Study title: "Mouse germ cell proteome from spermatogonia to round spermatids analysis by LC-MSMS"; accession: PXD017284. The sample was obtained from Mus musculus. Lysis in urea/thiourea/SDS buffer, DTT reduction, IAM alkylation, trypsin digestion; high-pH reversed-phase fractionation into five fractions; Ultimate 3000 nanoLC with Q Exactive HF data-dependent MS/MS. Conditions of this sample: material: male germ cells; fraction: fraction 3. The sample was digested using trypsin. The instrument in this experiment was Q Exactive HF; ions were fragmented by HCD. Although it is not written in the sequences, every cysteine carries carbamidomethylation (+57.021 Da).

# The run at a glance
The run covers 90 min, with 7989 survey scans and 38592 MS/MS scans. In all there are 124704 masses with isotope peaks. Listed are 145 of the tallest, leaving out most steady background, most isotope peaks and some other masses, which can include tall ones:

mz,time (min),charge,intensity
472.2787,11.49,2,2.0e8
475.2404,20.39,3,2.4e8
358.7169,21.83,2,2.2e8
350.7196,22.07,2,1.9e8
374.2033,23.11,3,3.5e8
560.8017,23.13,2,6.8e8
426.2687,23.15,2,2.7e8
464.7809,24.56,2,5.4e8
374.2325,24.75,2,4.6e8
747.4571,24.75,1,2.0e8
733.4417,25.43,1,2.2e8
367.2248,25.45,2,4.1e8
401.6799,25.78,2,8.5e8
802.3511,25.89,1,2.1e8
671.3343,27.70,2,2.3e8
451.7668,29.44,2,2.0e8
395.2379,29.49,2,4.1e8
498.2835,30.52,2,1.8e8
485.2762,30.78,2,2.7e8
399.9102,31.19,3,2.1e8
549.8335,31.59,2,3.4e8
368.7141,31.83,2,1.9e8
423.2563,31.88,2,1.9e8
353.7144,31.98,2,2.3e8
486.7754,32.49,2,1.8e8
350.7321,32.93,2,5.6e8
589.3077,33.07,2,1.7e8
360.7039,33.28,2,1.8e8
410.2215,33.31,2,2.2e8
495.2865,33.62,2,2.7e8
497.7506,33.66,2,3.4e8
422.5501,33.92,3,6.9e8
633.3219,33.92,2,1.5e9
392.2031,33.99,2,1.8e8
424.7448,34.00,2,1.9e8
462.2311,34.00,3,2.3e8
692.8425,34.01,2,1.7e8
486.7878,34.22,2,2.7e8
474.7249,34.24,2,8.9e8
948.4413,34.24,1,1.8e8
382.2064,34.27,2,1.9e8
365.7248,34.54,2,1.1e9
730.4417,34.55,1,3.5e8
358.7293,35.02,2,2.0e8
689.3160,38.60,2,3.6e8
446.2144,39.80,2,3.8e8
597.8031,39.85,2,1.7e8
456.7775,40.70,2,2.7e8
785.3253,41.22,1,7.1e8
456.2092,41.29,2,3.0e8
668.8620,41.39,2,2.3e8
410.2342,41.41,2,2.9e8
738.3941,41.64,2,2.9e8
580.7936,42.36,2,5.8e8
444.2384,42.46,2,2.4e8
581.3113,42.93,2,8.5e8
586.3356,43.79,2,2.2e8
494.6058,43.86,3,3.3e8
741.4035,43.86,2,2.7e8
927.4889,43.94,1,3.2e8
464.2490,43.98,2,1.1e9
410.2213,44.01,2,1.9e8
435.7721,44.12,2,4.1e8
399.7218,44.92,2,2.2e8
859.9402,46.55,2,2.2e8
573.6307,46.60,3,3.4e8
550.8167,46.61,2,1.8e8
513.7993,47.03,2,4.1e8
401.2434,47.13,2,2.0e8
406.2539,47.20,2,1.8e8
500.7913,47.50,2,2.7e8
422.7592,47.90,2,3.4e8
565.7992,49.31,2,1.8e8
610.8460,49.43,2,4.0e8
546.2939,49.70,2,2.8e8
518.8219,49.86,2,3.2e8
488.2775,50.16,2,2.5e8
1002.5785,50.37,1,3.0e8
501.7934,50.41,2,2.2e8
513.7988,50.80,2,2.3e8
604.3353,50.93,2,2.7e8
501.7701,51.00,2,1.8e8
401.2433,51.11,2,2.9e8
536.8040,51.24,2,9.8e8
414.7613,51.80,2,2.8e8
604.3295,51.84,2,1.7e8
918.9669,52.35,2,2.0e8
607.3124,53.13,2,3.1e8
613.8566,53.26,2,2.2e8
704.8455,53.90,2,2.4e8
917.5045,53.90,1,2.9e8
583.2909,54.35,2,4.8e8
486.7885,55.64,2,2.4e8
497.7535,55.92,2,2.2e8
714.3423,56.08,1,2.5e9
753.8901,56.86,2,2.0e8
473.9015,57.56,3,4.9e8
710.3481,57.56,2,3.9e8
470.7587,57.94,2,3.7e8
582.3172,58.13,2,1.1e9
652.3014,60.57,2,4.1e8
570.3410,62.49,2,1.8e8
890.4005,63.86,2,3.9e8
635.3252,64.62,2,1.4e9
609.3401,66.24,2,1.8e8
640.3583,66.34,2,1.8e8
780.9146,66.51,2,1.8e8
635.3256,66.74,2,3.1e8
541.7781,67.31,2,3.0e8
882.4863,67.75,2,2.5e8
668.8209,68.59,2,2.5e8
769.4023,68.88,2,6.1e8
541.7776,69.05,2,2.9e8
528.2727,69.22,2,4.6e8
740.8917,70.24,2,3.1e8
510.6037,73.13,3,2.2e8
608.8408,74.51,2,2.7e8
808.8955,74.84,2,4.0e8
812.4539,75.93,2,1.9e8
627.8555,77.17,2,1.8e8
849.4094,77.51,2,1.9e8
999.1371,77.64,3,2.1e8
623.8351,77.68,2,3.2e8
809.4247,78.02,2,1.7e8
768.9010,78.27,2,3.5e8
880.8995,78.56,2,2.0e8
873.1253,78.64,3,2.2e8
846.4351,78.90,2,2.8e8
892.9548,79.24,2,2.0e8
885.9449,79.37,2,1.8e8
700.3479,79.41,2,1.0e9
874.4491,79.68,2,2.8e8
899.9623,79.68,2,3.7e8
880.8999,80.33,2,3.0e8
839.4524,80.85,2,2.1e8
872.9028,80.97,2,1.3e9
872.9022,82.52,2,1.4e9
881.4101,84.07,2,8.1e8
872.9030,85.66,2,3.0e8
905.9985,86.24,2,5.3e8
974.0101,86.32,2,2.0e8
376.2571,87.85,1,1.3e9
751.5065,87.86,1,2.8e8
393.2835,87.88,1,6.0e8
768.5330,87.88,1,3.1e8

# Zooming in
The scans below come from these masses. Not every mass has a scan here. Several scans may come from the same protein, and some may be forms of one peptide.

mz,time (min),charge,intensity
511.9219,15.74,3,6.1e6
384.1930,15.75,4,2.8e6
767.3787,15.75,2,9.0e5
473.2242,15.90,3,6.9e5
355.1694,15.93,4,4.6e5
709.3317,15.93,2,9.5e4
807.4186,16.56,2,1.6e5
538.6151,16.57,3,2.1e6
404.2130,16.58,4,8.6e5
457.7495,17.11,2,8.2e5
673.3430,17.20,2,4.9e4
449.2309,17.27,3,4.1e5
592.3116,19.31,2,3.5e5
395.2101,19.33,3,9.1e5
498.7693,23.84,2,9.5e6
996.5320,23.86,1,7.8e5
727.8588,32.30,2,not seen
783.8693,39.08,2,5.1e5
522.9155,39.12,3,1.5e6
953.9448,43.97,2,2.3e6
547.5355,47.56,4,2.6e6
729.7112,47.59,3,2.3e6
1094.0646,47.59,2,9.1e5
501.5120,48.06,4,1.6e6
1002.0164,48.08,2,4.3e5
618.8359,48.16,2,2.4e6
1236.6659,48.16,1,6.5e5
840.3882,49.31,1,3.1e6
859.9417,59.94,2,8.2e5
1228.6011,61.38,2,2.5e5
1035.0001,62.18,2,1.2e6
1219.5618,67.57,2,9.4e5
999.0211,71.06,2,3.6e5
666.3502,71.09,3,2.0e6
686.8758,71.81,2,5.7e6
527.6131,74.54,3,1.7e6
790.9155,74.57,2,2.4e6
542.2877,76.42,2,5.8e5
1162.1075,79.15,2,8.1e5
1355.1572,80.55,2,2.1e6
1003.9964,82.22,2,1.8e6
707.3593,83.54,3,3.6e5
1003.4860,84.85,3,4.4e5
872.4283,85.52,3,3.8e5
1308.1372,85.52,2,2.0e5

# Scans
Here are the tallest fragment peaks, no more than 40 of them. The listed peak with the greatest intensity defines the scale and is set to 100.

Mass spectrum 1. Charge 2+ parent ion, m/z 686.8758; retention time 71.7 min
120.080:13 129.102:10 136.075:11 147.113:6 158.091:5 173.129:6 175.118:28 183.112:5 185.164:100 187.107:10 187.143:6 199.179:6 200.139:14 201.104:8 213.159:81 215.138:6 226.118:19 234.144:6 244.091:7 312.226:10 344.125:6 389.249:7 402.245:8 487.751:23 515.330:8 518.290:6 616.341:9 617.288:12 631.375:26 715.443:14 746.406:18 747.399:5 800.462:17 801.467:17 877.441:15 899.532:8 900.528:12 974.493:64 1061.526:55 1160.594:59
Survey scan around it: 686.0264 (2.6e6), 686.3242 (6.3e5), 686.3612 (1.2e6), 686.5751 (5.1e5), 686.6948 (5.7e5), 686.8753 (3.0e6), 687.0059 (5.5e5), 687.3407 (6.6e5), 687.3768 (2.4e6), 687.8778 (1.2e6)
Sequence: VIVSPMDLETIR
Reliability: 0.99
Ion assignments:
y1-NH3: 158.091
y1: 175.118
a2: 185.164
int. VS: 187.107
int. TI-CO: 187.143
b2: 213.159
int. TI: 215.138
b3: 312.226
int. PMD: 344.125
y3: 389.249
y8++: 487.751
y4: 518.290
y5: 631.375
y6: 746.406
y7: 877.441
y8: 974.493
y9: 1061.526
y10: 1160.594

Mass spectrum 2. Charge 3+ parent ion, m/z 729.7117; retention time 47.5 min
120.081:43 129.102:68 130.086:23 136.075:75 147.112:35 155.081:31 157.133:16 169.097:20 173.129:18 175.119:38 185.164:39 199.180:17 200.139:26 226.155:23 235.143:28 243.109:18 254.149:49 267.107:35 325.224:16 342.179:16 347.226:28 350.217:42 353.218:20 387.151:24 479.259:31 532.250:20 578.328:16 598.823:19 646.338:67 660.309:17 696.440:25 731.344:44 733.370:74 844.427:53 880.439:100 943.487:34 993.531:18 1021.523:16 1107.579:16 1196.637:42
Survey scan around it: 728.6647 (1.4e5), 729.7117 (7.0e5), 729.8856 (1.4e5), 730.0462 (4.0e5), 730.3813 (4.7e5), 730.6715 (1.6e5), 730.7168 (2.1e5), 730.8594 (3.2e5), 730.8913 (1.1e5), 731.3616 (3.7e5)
Sequence: VIHEVGKESTNIFSPSDSLK
Reliability: 0.99
Ion assignments:
immonium F: 120.081
y1-H2O: 129.102
y1-NH3: 130.086
y1: 147.112
a2: 185.164
y3: 347.226
b3: 350.217
int. SPSD: 387.151
b4: 479.259
b5: 578.328
y6: 646.338
y7: 733.370
y8: 880.439
y9: 993.531

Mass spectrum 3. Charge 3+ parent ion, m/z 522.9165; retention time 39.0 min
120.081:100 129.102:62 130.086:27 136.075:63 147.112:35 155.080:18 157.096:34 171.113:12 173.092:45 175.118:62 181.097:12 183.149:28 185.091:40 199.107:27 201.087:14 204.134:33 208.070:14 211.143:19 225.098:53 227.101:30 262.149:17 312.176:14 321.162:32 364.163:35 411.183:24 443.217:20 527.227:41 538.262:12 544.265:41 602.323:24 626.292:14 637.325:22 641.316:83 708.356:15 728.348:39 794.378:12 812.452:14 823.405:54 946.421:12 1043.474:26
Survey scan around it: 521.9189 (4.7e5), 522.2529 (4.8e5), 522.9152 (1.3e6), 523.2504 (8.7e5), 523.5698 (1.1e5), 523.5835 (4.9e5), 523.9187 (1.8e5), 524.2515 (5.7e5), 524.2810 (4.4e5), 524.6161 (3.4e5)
Sequence: LPSPEPSMSPTMHR
Reliability: 0.99
Ion assignments:
y1: 175.118
a2: 183.149
b2: 211.143
y2: 312.176
y5++: 321.162
int. PSPE: 411.183
y3: 443.217
y4: 544.265
y5: 641.316
b7: 708.356
y6: 728.348
y8: 946.421
y9: 1043.474

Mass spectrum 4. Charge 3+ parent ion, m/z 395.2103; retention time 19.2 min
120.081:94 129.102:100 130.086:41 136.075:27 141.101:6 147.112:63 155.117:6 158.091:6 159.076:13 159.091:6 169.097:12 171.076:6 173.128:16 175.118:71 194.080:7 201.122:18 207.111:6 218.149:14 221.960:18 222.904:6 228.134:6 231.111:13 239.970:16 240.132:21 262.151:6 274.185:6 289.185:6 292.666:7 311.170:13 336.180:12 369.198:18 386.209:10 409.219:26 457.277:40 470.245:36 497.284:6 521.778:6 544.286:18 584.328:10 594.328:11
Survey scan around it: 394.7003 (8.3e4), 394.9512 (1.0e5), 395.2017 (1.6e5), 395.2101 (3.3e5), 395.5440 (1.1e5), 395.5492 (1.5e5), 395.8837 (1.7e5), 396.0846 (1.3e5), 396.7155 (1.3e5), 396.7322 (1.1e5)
Sequence: VQFSQHPAAAK
Reliability: 0.99
Ion assignments:
immonium F: 120.081
y1-H2O: 129.102
y1-NH3: 130.086
int. PA-CO: 141.101
y1: 147.112
int. PA: 169.097
y2-NH3: 201.122
y2: 218.149
b2: 228.134
int. PAA: 240.132
y3: 289.185
int. PAAA: 311.170
y5: 457.277
y6: 594.328

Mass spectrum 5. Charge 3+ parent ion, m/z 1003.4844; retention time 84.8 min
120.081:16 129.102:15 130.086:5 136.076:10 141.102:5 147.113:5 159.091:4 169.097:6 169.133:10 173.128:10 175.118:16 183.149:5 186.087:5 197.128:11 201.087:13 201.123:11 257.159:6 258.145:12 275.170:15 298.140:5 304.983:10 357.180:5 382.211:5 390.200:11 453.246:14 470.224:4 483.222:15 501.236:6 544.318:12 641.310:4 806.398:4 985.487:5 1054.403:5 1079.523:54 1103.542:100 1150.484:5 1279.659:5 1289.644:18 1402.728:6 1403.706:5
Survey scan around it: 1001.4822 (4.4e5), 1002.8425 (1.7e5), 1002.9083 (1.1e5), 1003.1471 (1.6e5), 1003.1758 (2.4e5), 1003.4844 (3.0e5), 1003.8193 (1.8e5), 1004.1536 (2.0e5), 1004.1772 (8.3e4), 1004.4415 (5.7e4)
Sequence: EMAEEYLGMPVANAVISVPAEFDLQQR isolated at M+1
Reliability: 0.60
Ion assignments:
immonium F: 120.081
immonium Y: 136.076
y1: 175.118
int. PAE: 298.140
int. PVANA: 453.246
y4: 544.318
y9: 1103.542
y11: 1289.644
y12: 1402.728

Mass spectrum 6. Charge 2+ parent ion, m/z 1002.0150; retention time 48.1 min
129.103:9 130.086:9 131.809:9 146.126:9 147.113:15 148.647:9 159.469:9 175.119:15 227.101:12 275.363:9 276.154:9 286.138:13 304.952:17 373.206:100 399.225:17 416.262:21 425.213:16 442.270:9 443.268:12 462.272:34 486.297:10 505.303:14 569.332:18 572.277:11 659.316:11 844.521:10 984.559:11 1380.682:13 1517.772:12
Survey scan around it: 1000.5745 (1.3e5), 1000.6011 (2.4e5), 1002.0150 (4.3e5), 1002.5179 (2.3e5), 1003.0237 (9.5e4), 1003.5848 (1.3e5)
Sequence: SLSHFSAGEHTILHLPEK
Reliability: 0.90
Ion assignments:
y1-H2O: 129.103
y1-NH3: 130.086
y1: 147.113
int. PE: 227.101
y2: 276.154
y3: 373.206
b4: 425.213
y4: 486.297
b5: 572.277
b6: 659.316
b13: 1380.682
b14: 1517.772

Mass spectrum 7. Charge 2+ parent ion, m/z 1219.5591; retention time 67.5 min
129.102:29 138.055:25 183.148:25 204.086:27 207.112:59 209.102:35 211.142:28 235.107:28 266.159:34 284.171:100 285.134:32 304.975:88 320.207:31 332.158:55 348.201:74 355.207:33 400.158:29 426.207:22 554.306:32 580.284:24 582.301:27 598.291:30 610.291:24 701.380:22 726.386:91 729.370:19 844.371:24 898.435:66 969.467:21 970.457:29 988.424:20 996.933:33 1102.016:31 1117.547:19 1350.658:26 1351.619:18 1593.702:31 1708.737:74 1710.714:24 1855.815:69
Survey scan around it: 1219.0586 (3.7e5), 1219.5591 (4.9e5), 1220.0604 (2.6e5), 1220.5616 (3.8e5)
Sequence: SFPLHFDENSFFAGDKNEAHK isolated at M+1
Reliability: 0.99
Ion assignments:
y1-H2O: 129.102
int. PL-CO: 183.148
a2: 207.112
int. AH: 209.102
int. PL: 211.142
b2: 235.107
y2-H2O: 266.159
y2: 284.171
int. HF: 285.134
b3: 332.158
int. PLH: 348.201
y3: 355.207
int. HFD: 400.158
a5: 554.306
y5-H2O: 580.284
b5: 582.301
y5: 598.291
int. PLHFD: 610.291
y6: 726.386
b6: 729.370
y8: 898.435
y9: 969.467
y17-NH3++: 988.424
y17++: 996.933
y19++: 1102.016
y14: 1593.702
y15: 1708.737
y16: 1855.815

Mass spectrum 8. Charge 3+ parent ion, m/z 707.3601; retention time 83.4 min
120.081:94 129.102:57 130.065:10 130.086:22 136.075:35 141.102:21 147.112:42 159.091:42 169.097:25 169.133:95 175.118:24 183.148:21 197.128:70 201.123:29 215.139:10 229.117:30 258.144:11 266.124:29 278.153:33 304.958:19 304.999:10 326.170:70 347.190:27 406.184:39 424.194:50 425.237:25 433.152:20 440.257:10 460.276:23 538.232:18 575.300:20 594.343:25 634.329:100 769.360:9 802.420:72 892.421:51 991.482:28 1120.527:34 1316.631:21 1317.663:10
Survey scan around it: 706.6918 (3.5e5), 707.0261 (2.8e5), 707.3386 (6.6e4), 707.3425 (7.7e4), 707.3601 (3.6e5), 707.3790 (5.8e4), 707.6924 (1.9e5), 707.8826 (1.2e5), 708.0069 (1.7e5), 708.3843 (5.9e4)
Sequence: HQGTPLPAPVEVWMDLAEK isolated at M+2
Reliability: 0.99
Ion assignments:
y1-H2O: 129.102
y1-NH3: 130.086
int. PA-CO: 141.102
y1: 147.112
immonium W: 159.091
int. PA: 169.097
int. PV-CO: 169.133
int. PV: 197.128
int. VE-CO: 201.123
int. VE: 229.117
y2-H2O: 258.144
b2: 266.124
int. PVE: 326.170
y3: 347.190
b4-H2O: 406.184
b4: 424.194
int. PVEV: 425.237
int. WMD: 433.152
y4: 460.276
y5: 575.300
b6: 634.329
b8: 802.420
y7: 892.421
y8: 991.482
y9: 1120.527
y11: 1316.631

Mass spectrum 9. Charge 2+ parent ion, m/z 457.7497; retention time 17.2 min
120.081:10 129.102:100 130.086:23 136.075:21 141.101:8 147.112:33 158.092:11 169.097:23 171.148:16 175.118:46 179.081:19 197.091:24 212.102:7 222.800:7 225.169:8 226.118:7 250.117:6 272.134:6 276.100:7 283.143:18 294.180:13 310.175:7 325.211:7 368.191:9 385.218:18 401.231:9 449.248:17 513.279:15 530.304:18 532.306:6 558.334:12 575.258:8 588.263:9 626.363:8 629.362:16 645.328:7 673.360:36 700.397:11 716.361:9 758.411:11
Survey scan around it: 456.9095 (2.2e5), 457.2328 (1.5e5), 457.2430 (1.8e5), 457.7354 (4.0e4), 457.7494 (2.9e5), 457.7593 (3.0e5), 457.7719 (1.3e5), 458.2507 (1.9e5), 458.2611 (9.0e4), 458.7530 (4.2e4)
Sequence: VVKDYYK
Reliability: 0.85
Ion assignments:
y1-H2O: 129.102
y1-NH3: 130.086
immonium Y: 136.075
y1: 147.112
a2: 171.148
y2: 310.175
precursor-NH3++: 449.248
y4: 588.263
y5: 716.361

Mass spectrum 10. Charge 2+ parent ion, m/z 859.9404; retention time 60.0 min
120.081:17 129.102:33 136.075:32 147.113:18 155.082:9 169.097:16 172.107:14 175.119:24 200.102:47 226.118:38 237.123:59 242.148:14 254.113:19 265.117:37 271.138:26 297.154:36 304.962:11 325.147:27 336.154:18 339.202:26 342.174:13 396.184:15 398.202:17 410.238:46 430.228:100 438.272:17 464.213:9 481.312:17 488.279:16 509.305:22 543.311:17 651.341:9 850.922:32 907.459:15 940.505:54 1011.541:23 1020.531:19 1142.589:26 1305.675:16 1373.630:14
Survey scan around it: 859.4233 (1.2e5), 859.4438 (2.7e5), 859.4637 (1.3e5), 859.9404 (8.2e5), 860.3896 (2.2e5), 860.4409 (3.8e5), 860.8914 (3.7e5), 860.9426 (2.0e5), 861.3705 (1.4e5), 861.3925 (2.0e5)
Sequence: TYAQLMAPQTALPGEK
Reliability: 0.99
Ion assignments:
y1-H2O: 129.102
immonium Y: 136.075
y1: 147.113
int. PG: 155.082
int. AP: 169.097
int. AQ-CO: 172.107
int. AQ: 200.102
int. PQ: 226.118
a2: 237.123
int. QL: 242.148
b2: 265.117
int. APQ: 297.154
b3: 336.154
int. ALPG: 339.202
int. APQT: 398.202
y4: 430.228
b4: 464.213
y5: 543.311
y9: 940.505
y10: 1011.541
y11: 1142.589

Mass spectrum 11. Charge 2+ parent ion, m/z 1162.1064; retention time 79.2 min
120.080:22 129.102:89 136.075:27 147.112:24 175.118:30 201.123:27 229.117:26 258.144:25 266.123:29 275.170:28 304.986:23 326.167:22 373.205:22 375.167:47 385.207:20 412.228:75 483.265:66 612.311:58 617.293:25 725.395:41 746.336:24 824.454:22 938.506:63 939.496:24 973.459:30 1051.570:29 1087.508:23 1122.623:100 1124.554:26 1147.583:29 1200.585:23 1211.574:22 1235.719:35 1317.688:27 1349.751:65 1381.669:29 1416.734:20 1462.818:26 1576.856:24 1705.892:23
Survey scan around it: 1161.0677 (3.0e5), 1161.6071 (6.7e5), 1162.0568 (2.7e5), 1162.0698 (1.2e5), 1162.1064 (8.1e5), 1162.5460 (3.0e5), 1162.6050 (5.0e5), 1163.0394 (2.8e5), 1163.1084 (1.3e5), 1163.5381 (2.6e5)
Sequence: MKDLEENLNIAINVIEAHQK isolated at M+1
Reliability: 0.98
Ion assignments:
y1-H2O: 129.102
y1: 147.112
int. DL-CO: 201.123
int. DL: 229.117
y2-NH3: 258.144
int. HQ: 266.123
y2: 275.170
b3: 375.167
y3: 412.228
y4: 483.265
y5: 612.311
b5: 617.293
y6: 725.395
b6: 746.336
y7: 824.454
y8: 938.506
b8: 973.459
y9: 1051.570
b9: 1087.508
y10: 1122.623
b10: 1200.585
y11: 1235.719
y12: 1349.751
y13: 1462.818
y14: 1576.856
y15: 1705.892

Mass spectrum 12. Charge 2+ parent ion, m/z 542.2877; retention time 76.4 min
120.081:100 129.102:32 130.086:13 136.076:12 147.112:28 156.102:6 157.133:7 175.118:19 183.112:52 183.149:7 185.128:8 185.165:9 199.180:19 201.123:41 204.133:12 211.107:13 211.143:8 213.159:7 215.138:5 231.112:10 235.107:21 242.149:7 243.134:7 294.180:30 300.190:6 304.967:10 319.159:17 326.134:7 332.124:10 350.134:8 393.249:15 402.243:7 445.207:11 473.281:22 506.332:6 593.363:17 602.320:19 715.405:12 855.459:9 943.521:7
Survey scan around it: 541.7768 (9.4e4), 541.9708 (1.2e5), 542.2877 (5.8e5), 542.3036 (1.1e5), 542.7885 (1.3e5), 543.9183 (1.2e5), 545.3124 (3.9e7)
Sequence: EVDFSIVFK
Reliability: 0.99
Ion assignments:
immonium F: 120.081
y1-H2O: 129.102
y1-NH3: 130.086
y1: 147.112
int. IV-CO: 185.165
a2: 201.123
b2-H2O: 211.107
int. IV: 213.159
int. FS: 235.107
y2: 294.180
int. SIV: 300.190
b3-H2O: 326.134
int. DFS-H2O: 332.124
int. DFS: 350.134
y3: 393.249
y4: 506.332
y5: 593.363
y7: 855.459
Another precursor seems to contribute: LAGTQPLEVLEAVQR, 3+, precursor 541.97. Ions: y1 175.118, b2 185.128, b3 242.149, y3 402.243, y4 473.281, y5 602.320, y6 715.405, y8 943.521

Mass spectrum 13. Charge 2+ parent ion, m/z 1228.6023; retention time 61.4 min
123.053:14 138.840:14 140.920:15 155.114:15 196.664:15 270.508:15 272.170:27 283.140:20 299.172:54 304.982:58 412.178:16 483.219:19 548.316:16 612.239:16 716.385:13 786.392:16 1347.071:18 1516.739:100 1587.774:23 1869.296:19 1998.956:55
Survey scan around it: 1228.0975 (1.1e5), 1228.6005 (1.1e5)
Sequence: GLQASPGQEAPSENLGSFHYLPR isolated at M+1
Reliability: 0.90
Ion assignments:
y2: 272.170
int. PGQ: 283.140
b3: 299.172
int. PGQE: 412.178
int. PGQEA: 483.219
y4: 548.316
y13: 1516.739
y14: 1587.774
y18: 1998.956

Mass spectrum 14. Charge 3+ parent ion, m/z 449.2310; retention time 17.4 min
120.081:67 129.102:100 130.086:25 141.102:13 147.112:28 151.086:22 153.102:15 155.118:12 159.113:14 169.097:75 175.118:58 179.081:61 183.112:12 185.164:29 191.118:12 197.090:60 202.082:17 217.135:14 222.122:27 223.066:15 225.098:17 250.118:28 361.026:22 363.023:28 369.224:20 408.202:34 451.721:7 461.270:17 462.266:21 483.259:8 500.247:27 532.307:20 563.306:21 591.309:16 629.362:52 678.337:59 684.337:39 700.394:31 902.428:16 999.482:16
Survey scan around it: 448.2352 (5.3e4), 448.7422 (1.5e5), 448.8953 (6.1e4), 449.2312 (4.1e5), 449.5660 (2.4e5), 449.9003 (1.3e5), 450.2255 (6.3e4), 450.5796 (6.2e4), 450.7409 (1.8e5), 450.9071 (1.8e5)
Sequence: KAFPSHSESSIR
Reliability: 0.99
Ion assignments:
immonium F: 120.081
y1: 175.118
b2-NH3: 183.112
y7++: 408.202
y8++: 451.721
y4: 462.266
y9++: 500.247
y5: 591.309
y6: 678.337
y8: 902.428
y9: 999.482

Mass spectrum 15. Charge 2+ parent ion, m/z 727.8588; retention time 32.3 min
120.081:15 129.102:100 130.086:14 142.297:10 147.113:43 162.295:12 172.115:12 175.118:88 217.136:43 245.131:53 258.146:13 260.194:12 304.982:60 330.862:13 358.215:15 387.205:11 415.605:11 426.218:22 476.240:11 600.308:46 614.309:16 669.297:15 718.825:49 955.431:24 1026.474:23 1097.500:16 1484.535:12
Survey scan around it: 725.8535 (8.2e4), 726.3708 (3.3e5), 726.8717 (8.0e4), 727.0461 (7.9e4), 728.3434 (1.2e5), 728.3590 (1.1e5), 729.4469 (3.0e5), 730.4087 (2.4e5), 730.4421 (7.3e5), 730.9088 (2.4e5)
Sequence: MLLAAGSAAAGN(+0.98)NHR
Reliability: 0.98
Ion assignments:
y1: 175.118
a2: 217.136
b2: 245.131
b3: 358.215
y3: 426.218
y6: 669.297
y10: 955.431
y11: 1026.474
y12: 1097.500

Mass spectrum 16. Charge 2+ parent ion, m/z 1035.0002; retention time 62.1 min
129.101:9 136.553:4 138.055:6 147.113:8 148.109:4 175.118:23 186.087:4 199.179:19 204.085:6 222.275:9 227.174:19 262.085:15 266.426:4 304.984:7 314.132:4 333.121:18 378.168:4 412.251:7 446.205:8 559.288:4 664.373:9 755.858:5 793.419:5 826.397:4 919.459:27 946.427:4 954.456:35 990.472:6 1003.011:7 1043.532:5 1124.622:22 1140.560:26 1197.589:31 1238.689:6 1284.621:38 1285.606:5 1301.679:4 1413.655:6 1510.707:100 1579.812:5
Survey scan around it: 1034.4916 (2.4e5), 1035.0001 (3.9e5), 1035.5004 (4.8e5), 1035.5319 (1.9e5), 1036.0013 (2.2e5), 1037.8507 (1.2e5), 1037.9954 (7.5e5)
Sequence: LIANM(+15.99)PESGPSYEFQLTR
Reliability: 0.99
Ion assignments:
y1: 175.118
int. AN: 186.087
a2: 199.179
b2: 227.174
int. NM(+15.99): 262.085
int. PES: 314.132
int. ANM(+15.99): 333.121
b4: 412.251
int. IANM(+15.99): 446.205
b5: 559.288
y5: 664.373
y13++: 755.858
y6: 793.419
y9: 1140.560
y10: 1197.589
y11: 1284.621
y12: 1413.655
y13: 1510.707

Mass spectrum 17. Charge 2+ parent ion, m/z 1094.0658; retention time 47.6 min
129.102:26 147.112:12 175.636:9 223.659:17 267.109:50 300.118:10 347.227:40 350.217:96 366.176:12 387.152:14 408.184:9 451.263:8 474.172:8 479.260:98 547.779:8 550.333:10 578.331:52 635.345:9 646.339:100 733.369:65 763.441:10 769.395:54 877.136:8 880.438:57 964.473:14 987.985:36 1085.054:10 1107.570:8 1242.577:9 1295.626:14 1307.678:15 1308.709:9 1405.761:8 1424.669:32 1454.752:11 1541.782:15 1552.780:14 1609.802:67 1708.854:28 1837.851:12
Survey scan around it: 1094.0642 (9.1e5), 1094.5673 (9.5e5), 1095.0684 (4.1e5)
The same neutral mass as scan 2, in a different charge state and at about the same time. Recurring here: scan 2's b3, b4, b5, y1, y3, y6, y7 and y8.
Sequence: VIHEVGKESTNIFSPSDSLK
Reliability: 0.99
Ion assignments:
y1-H2O: 129.102
y1: 147.112
int. HE: 267.109
int. PSD: 300.118
y3: 347.227
b3: 350.217
int. HEV: 366.176
int. SPSD: 387.152
a4: 451.263
b4: 479.260
a5: 550.333
b5: 578.331
b6: 635.345
y6: 646.339
y7: 733.369
b7: 763.441
y8: 880.438
b18++: 964.473
y18++: 987.985
precursor-H2O++: 1085.054
y10: 1107.570
y12: 1295.626
b12: 1307.678
y13: 1424.669
b13: 1454.752
b14: 1541.782
y14: 1552.780
y15: 1609.802
y16: 1708.854

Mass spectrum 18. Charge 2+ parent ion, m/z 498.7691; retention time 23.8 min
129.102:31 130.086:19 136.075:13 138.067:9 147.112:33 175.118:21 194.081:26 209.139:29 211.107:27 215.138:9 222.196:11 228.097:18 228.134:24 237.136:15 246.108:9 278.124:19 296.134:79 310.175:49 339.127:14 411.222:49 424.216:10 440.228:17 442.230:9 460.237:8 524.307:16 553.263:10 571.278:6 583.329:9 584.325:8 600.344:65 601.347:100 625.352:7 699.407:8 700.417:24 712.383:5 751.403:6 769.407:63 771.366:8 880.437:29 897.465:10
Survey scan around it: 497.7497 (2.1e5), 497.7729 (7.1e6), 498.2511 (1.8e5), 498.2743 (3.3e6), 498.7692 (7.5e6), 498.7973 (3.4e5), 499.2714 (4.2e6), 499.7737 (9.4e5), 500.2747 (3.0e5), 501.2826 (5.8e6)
Sequence: VQGSTLTYK
Reliability: 0.99
Ion assignments:
y1-H2O: 129.102
y1-NH3: 130.086
immonium Y: 136.075
y1: 147.112
b2-NH3: 211.107
int. GST-H2O: 228.097
b2: 228.134
int. GST: 246.108
y2: 310.175
y3: 411.222
y8-H2O++: 440.228
y4: 524.307
y5: 625.352
y6: 712.383
y7-H2O: 751.403
y7: 769.407
y8-NH3: 880.437
y8: 897.465

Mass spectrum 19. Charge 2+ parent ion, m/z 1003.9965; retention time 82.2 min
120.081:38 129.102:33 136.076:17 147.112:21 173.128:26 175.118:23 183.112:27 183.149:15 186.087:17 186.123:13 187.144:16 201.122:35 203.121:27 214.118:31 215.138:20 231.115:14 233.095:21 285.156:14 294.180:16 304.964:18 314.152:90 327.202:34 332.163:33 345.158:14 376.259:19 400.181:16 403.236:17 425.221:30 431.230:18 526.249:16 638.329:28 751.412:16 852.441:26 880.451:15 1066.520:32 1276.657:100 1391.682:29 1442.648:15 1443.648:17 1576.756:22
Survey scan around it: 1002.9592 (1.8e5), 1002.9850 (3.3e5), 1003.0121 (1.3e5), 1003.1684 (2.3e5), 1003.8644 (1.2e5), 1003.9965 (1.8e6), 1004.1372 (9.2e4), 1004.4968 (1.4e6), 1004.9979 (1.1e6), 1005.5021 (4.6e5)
Sequence: VTMVNADPLGEEINVMFK
Reliability: 0.99
Ion assignments:
immonium F: 120.081
y1-H2O: 129.102
y1: 147.112
a2: 173.128
b2-H2O: 183.112
int. NA: 186.087
int. VN-CO: 186.123
b2: 201.122
int. MV-CO: 203.121
int. VN: 214.118
int. MV: 231.115
int. TM: 233.095
int. VNA: 285.156
y2: 294.180
b3-H2O: 314.152
int. INV: 327.202
b3: 332.163
int. MVN: 345.158
int. VNAD: 400.181
a4: 403.236
y3: 425.221
b4: 431.230
int. PLGEE: 526.249
y5: 638.329
y6: 751.412
y7: 880.451
y9: 1066.520
y11: 1276.657
y12: 1391.682
y14: 1576.756

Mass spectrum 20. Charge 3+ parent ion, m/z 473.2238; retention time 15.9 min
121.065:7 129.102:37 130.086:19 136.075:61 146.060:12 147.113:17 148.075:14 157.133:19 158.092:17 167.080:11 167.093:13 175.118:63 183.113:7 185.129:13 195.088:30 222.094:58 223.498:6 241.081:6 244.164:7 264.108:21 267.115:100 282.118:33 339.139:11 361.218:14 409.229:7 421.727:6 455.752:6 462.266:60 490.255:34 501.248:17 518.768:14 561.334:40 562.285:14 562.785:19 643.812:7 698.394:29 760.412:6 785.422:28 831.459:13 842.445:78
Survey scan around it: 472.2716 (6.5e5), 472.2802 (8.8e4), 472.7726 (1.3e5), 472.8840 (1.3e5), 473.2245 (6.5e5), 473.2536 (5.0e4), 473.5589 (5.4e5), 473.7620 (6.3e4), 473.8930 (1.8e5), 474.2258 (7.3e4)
Sequence: MYSGHGSHVTSVR
Reliability: 0.99
Ion assignments:
immonium Y: 136.075
y1-NH3: 158.092
int. GH-CO: 167.093
y1: 175.118
int. GH: 195.088
int. SGH-H2O: 264.108
a2: 267.115
int. SGH: 282.118
int. SGHG: 339.139
y3: 361.218
y8++: 421.727
y4: 462.266
y9++: 490.255
y10++: 518.768
y5: 561.334
y11++: 562.285
y11++ iso1: 562.785
y12++: 643.812
y6: 698.394
y7: 785.422
y8: 842.445

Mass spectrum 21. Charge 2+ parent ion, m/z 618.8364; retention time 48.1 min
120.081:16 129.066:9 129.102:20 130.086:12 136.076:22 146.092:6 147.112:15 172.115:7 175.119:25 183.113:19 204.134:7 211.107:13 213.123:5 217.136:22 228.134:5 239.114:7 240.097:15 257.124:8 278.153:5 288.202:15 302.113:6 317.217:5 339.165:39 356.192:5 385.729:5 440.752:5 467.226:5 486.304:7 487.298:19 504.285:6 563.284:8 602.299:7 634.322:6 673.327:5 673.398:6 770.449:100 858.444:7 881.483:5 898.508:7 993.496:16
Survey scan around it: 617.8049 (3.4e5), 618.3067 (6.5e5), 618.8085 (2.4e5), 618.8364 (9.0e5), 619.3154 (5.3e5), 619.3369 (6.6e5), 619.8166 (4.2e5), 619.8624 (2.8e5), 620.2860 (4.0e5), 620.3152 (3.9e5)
Sequence: (-17.03)-QVQQPSVAQLR
Reliability: 0.99
Ion assignments:
y1: 175.119
a2: 183.113
b2: 211.107
int. VQ: 228.134
int. QQ: 257.124
y2: 288.202
b3: 339.165
int. VQQ: 356.192
y7++: 385.729
y8-H2O++: 440.752
b4: 467.226
y4: 487.298
y6: 673.398
y7: 770.449
y8-NH3: 881.483
y8: 898.508

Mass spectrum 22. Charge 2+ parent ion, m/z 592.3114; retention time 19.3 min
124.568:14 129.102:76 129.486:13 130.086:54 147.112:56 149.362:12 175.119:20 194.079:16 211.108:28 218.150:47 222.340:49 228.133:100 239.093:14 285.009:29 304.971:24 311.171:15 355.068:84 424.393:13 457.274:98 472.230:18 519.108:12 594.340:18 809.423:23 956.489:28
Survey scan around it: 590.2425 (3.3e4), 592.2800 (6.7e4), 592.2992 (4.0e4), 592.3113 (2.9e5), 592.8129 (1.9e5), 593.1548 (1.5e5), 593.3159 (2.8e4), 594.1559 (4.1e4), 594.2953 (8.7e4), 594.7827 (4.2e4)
The same neutral mass as scan 4, at another charge and at about the same time. Recurring here: scan 4's b2, y1, y2, y5 and y6.
Sequence: VQFSQHPAAAK
Reliability: 0.99
Ion assignments:
y1-H2O: 129.102
y1-NH3: 130.086
y1: 147.112
b2-NH3: 211.108
y2: 218.150
b2: 228.133
int. PAAA: 311.171
y5: 457.274
y6: 594.340
y8: 809.423
y9: 956.489

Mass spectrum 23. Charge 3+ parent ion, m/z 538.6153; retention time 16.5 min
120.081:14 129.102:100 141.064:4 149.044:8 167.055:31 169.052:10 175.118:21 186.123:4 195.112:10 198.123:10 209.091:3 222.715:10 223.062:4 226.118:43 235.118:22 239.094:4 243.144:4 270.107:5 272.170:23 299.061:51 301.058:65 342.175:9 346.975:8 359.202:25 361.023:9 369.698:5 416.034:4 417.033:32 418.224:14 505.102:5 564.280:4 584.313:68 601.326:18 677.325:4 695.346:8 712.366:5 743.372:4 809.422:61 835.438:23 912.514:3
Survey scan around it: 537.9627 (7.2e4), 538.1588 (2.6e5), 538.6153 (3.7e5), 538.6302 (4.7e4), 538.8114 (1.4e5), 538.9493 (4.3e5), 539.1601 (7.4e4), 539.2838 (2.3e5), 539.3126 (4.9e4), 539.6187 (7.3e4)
Sequence: KGTEFNKPQPQPSR
Reliability: 0.99
Ion assignments:
immonium F: 120.081
y1: 175.118
b2: 186.123
y3-NH3: 342.175
y3: 359.202
y5: 584.313
b6: 677.325
y6-NH3: 695.346
y6: 712.366
y13++: 743.372
y7: 809.422

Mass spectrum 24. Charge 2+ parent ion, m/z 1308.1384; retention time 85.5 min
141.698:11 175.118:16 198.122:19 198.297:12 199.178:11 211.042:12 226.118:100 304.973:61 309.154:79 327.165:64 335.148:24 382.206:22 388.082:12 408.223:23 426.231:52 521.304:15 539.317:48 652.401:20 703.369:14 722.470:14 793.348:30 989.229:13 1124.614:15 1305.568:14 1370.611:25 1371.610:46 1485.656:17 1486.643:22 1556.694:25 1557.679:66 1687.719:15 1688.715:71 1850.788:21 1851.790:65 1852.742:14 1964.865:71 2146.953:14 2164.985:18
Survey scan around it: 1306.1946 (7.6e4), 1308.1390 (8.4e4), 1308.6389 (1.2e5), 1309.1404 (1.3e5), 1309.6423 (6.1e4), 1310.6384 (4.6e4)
Sequence: ILPQTVLYMADSETFISLEECR
Reliability: 0.90
Ion assignments:
y1: 175.118
a2: 199.178
y2: 335.148
b6: 652.401
y6: 793.348
y11: 1370.611
y12: 1485.656
y13: 1556.694
y14: 1687.719
y15: 1850.788
y18-NH3: 2146.953

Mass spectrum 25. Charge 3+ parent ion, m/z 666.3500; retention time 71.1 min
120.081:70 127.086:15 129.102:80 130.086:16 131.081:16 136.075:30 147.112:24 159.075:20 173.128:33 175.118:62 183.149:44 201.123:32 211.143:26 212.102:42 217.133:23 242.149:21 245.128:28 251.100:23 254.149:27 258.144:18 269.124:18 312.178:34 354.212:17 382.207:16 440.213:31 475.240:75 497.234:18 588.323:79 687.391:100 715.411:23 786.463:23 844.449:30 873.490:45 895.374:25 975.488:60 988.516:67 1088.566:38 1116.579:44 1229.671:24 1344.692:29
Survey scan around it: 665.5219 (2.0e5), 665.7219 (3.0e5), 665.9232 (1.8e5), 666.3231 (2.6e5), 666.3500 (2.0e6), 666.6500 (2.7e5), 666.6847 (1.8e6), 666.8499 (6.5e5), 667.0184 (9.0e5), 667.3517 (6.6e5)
Sequence: ASLGPNLDLQDSVVLYHR
Reliability: 0.99
Ion assignments:
a2: 131.081
immonium Y: 136.075
b2: 159.075
int. SL-CO: 173.128
y1: 175.118
int. SL: 201.123
int. PN: 212.102
int. LQ: 242.149
b3-H2O: 254.149
int. SLG: 258.144
int. GPN: 269.124
y2: 312.178
int. LGPN: 382.207
int. PNLD: 440.213
y3: 475.240
y4: 588.323
y5: 687.391
y6: 786.463
y7: 873.490
y8: 988.516
y9: 1116.579
y10: 1229.671
y11: 1344.692

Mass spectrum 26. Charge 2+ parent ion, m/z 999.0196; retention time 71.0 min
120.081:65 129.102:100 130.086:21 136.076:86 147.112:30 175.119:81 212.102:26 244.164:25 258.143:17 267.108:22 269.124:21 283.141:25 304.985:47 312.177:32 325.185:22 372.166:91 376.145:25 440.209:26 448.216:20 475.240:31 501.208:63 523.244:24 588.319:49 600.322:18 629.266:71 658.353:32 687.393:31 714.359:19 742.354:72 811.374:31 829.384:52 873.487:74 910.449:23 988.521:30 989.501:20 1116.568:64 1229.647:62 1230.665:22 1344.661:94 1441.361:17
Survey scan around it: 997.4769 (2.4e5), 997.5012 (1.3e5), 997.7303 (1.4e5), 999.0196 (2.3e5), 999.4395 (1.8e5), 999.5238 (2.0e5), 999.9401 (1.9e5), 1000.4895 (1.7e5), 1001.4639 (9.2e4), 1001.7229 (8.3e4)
Same neutral mass as scan 25, at another charge and at about the same time. The peaks in common include scan 25's y2, y3, y4, y5, y7, y8, y9 and y10.
Sequence: ASLGPNLDLQDSVVLYHR
Reliability: 0.99
Ion assignments:
immonium Y: 136.076
y1: 175.119
a3: 244.164
int. SLG: 258.143
int. GPN: 269.124
y2: 312.177
int. PNL: 325.185
int. PNLD: 440.209
y3: 475.240
b6-NH3: 523.244
y4: 588.319
y5: 687.393
y7: 873.487
y8: 988.521
y9: 1116.568
y10: 1229.647

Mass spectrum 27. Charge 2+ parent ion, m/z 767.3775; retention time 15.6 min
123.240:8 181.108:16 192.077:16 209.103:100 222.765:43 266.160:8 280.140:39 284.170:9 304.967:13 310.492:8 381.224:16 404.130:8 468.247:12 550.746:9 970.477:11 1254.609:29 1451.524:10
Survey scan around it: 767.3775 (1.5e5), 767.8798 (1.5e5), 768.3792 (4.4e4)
Sequence: AHAGQVTCVAASPHK
Reliability: 0.90
Ion assignments:
a2: 181.108
b2: 209.103
y2-H2O: 266.160
b3: 280.140
y2: 284.170
y3: 381.224
y9: 970.477

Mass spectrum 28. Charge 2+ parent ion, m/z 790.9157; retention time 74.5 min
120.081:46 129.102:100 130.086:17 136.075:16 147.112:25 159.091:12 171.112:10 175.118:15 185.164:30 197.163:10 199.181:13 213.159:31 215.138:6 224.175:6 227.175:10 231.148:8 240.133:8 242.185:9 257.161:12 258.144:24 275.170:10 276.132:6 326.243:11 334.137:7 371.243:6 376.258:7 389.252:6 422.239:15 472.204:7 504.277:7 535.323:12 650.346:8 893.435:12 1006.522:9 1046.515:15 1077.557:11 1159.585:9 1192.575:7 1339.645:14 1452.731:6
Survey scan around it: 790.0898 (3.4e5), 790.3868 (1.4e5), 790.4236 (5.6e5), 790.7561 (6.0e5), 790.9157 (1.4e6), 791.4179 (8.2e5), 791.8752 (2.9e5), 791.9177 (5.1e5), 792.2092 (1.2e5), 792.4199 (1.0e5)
Sequence: KLFDALNEDLFQK
Reliability: 0.99
Ion assignments:
immonium F: 120.081
y1-H2O: 129.102
y1-NH3: 130.086
y1: 147.112
b2-H2O: 224.175
b2: 242.185
y2-H2O: 257.161
y2-NH3: 258.144
y2: 275.170
int. FQ: 276.132
int. FDA: 334.137
b3-H2O: 371.243
b3: 389.252
y3: 422.239
int. LNED: 472.204
b4: 504.277
y4: 535.323
y5: 650.346
y7: 893.435
y8: 1006.522
b9: 1046.515
y9: 1077.557
b10: 1159.585
y10: 1192.575
y11: 1339.645
y12: 1452.731

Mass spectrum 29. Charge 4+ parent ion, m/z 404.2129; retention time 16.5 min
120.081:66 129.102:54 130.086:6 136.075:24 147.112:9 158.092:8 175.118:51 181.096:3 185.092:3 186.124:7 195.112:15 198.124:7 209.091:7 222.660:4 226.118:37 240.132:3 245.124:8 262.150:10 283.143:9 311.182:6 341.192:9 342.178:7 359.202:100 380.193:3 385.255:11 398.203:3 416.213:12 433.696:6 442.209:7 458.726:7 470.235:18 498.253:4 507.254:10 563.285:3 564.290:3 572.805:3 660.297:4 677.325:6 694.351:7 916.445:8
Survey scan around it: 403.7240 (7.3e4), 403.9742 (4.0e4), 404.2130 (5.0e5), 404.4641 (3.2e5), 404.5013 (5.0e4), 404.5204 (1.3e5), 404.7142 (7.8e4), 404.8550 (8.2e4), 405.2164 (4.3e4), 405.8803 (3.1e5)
The same neutral mass as scan 23, in a different charge state and at about the same time. The peaks in common include scan 23's b2, b6, y1 and y3.
Sequence: KGTEFNKPQPQPSR
Reliability: 0.99
Ion assignments:
immonium F: 120.081
y1-NH3: 158.092
y1: 175.118
int. PS: 185.092
b2: 186.124
int. PQ-CO: 198.124
int. PQ: 226.118
y2-NH3: 245.124
y2: 262.150
y3-H2O: 341.192
y3-NH3: 342.178
y3: 359.202
b4-H2O: 398.203
b4: 416.213
y4-NH3: 470.235
b9-NH3++: 507.254
b5: 563.285
b10++: 564.290
b6-NH3: 660.297
b6: 677.325

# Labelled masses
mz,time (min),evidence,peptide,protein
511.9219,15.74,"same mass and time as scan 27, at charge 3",AHAGQVTCVAASPHK,Wdr77
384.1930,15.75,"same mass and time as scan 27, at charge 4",AHAGQVTCVAASPHK,Wdr77
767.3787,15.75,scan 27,AHAGQVTCVAASPHK,Wdr77
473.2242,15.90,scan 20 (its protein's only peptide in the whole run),MYSGHGSHVTSVR,Eml3 (rests on one peptide)
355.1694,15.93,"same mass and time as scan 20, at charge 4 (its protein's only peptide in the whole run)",MYSGHGSHVTSVR,Eml3 (rests on one peptide)
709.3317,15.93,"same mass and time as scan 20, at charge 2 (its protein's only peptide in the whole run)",MYSGHGSHVTSVR,Eml3 (rests on one peptide)
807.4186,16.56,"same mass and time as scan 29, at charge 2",KGTEFNKPQPQPSR,Ercc6l
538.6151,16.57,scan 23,KGTEFNKPQPQPSR,Ercc6l
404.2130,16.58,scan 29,KGTEFNKPQPQPSR,Ercc6l
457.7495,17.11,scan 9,VVKDYYK,Taf1
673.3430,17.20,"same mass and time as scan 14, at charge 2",KAFPSHSESSIR,Taf1
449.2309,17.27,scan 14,KAFPSHSESSIR,Taf1
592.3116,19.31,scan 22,VQFSQHPAAAK,Ngly1
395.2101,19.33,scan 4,VQFSQHPAAAK,Ngly1
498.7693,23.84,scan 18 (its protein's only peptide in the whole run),VQGSTLTYK,Aamdc (rests on one peptide)
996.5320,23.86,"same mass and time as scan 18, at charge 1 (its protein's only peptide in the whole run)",VQGSTLTYK,Aamdc (rests on one peptide)
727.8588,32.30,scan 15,MLLAAGSAAAGN(+0.98)NHR,Taf1
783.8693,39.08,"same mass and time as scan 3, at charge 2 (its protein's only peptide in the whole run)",LPSPEPSMSPTMHR,Ccp110 (rests on one peptide)
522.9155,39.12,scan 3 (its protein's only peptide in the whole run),LPSPEPSMSPTMHR,Ccp110 (rests on one peptide)
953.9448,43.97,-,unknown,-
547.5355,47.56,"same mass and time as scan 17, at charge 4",VIHEVGKESTNIFSPSDSLK,Atxn10
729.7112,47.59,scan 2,VIHEVGKESTNIFSPSDSLK,Atxn10
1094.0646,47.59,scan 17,VIHEVGKESTNIFSPSDSLK,Atxn10
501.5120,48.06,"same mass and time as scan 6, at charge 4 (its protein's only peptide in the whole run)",SLSHFSAGEHTILHLPEK,Focad (rests on one peptide)
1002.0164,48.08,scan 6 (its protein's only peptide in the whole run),SLSHFSAGEHTILHLPEK,Focad (rests on one peptide)
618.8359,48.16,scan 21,(-17.03)-QVQQPSVAQLR,Wtap
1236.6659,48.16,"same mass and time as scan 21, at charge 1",(-17.03)-QVQQPSVAQLR,Wtap
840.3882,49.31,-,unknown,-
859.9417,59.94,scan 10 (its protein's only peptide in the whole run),TYAQLMAPQTALPGEK,Snapc2 (rests on one peptide)
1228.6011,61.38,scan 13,GLQASPGQEAPSENLGSFHYLPR isolated at M+1,Ercc6l
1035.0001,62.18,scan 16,LIANM(+15.99)PESGPSYEFQLTR,Ero1a
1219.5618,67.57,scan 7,SFPLHFDENSFFAGDKNEAHK isolated at M+1,Ero1a
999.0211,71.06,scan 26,ASLGPNLDLQDSVVLYHR,Ercc6l
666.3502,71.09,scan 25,ASLGPNLDLQDSVVLYHR,Ercc6l
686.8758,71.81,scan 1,VIVSPMDLETIR,Taf1
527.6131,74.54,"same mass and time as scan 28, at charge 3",KLFDALNEDLFQK,Hspa13
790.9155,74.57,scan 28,KLFDALNEDLFQK,Hspa13
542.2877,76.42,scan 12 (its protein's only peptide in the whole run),EVDFSIVFK,Rhpn2 (rests on one peptide)
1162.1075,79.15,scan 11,MKDLEENLNIAINVIEAHQK isolated at M+1,Atxn10
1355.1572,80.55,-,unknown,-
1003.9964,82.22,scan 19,VTMVNADPLGEEINVMFK,Pik3c2a
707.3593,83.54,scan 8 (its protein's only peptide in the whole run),HQGTPLPAPVEVWMDLAEK isolated at M+2,Snapc2 (rests on one peptide)
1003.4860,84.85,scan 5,EMAEEYLGMPVANAVISVPAEFDLQQR isolated at M+1 (uncertain),"Hspa13, if the peptide is right"
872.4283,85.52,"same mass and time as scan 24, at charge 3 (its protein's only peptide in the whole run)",ILPQTVLYMADSETFISLEECR,Fbxo22 (rests on one peptide)
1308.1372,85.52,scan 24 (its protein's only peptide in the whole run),ILPQTVLYMADSETFISLEECR,Fbxo22 (rests on one peptide)

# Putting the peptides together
- Scans 1, 9, 14 and 15: 4 peptides of Transcription initiation factor TFIID subunit 1 (Taf1, Q80UV9). These scans cover residues 853-864, 1153-1167, 1434-1440 and 1564-1575 of its 1891 residues.
- Scans 2, 11 and 17: 2 peptides of Ataxin-10 (Atxn10, P28658). These scans cover residues 190-209 and 339-358 of its 475 residues.
- Scans 7 and 16: 2 peptides of ERO1-like protein alpha (Ero1a, Q8R180). These scans cover residues 349-369 and 416-433 of its 464 residues.
- Scans 8 and 10: 2 peptides of snRNA-activating protein complex subunit 2 (Snapc2, Q91XA5). These scans cover residues 91-109 and 282-297 of its 359 residues.
- Scans 13, 23, 25, 26 and 29: 3 peptides of DNA excision repair protein ERCC-6-like (Ercc6l, Q8BHK9). These scans cover residues 743-756, 848-870 and 875-892 of its 1240 residues.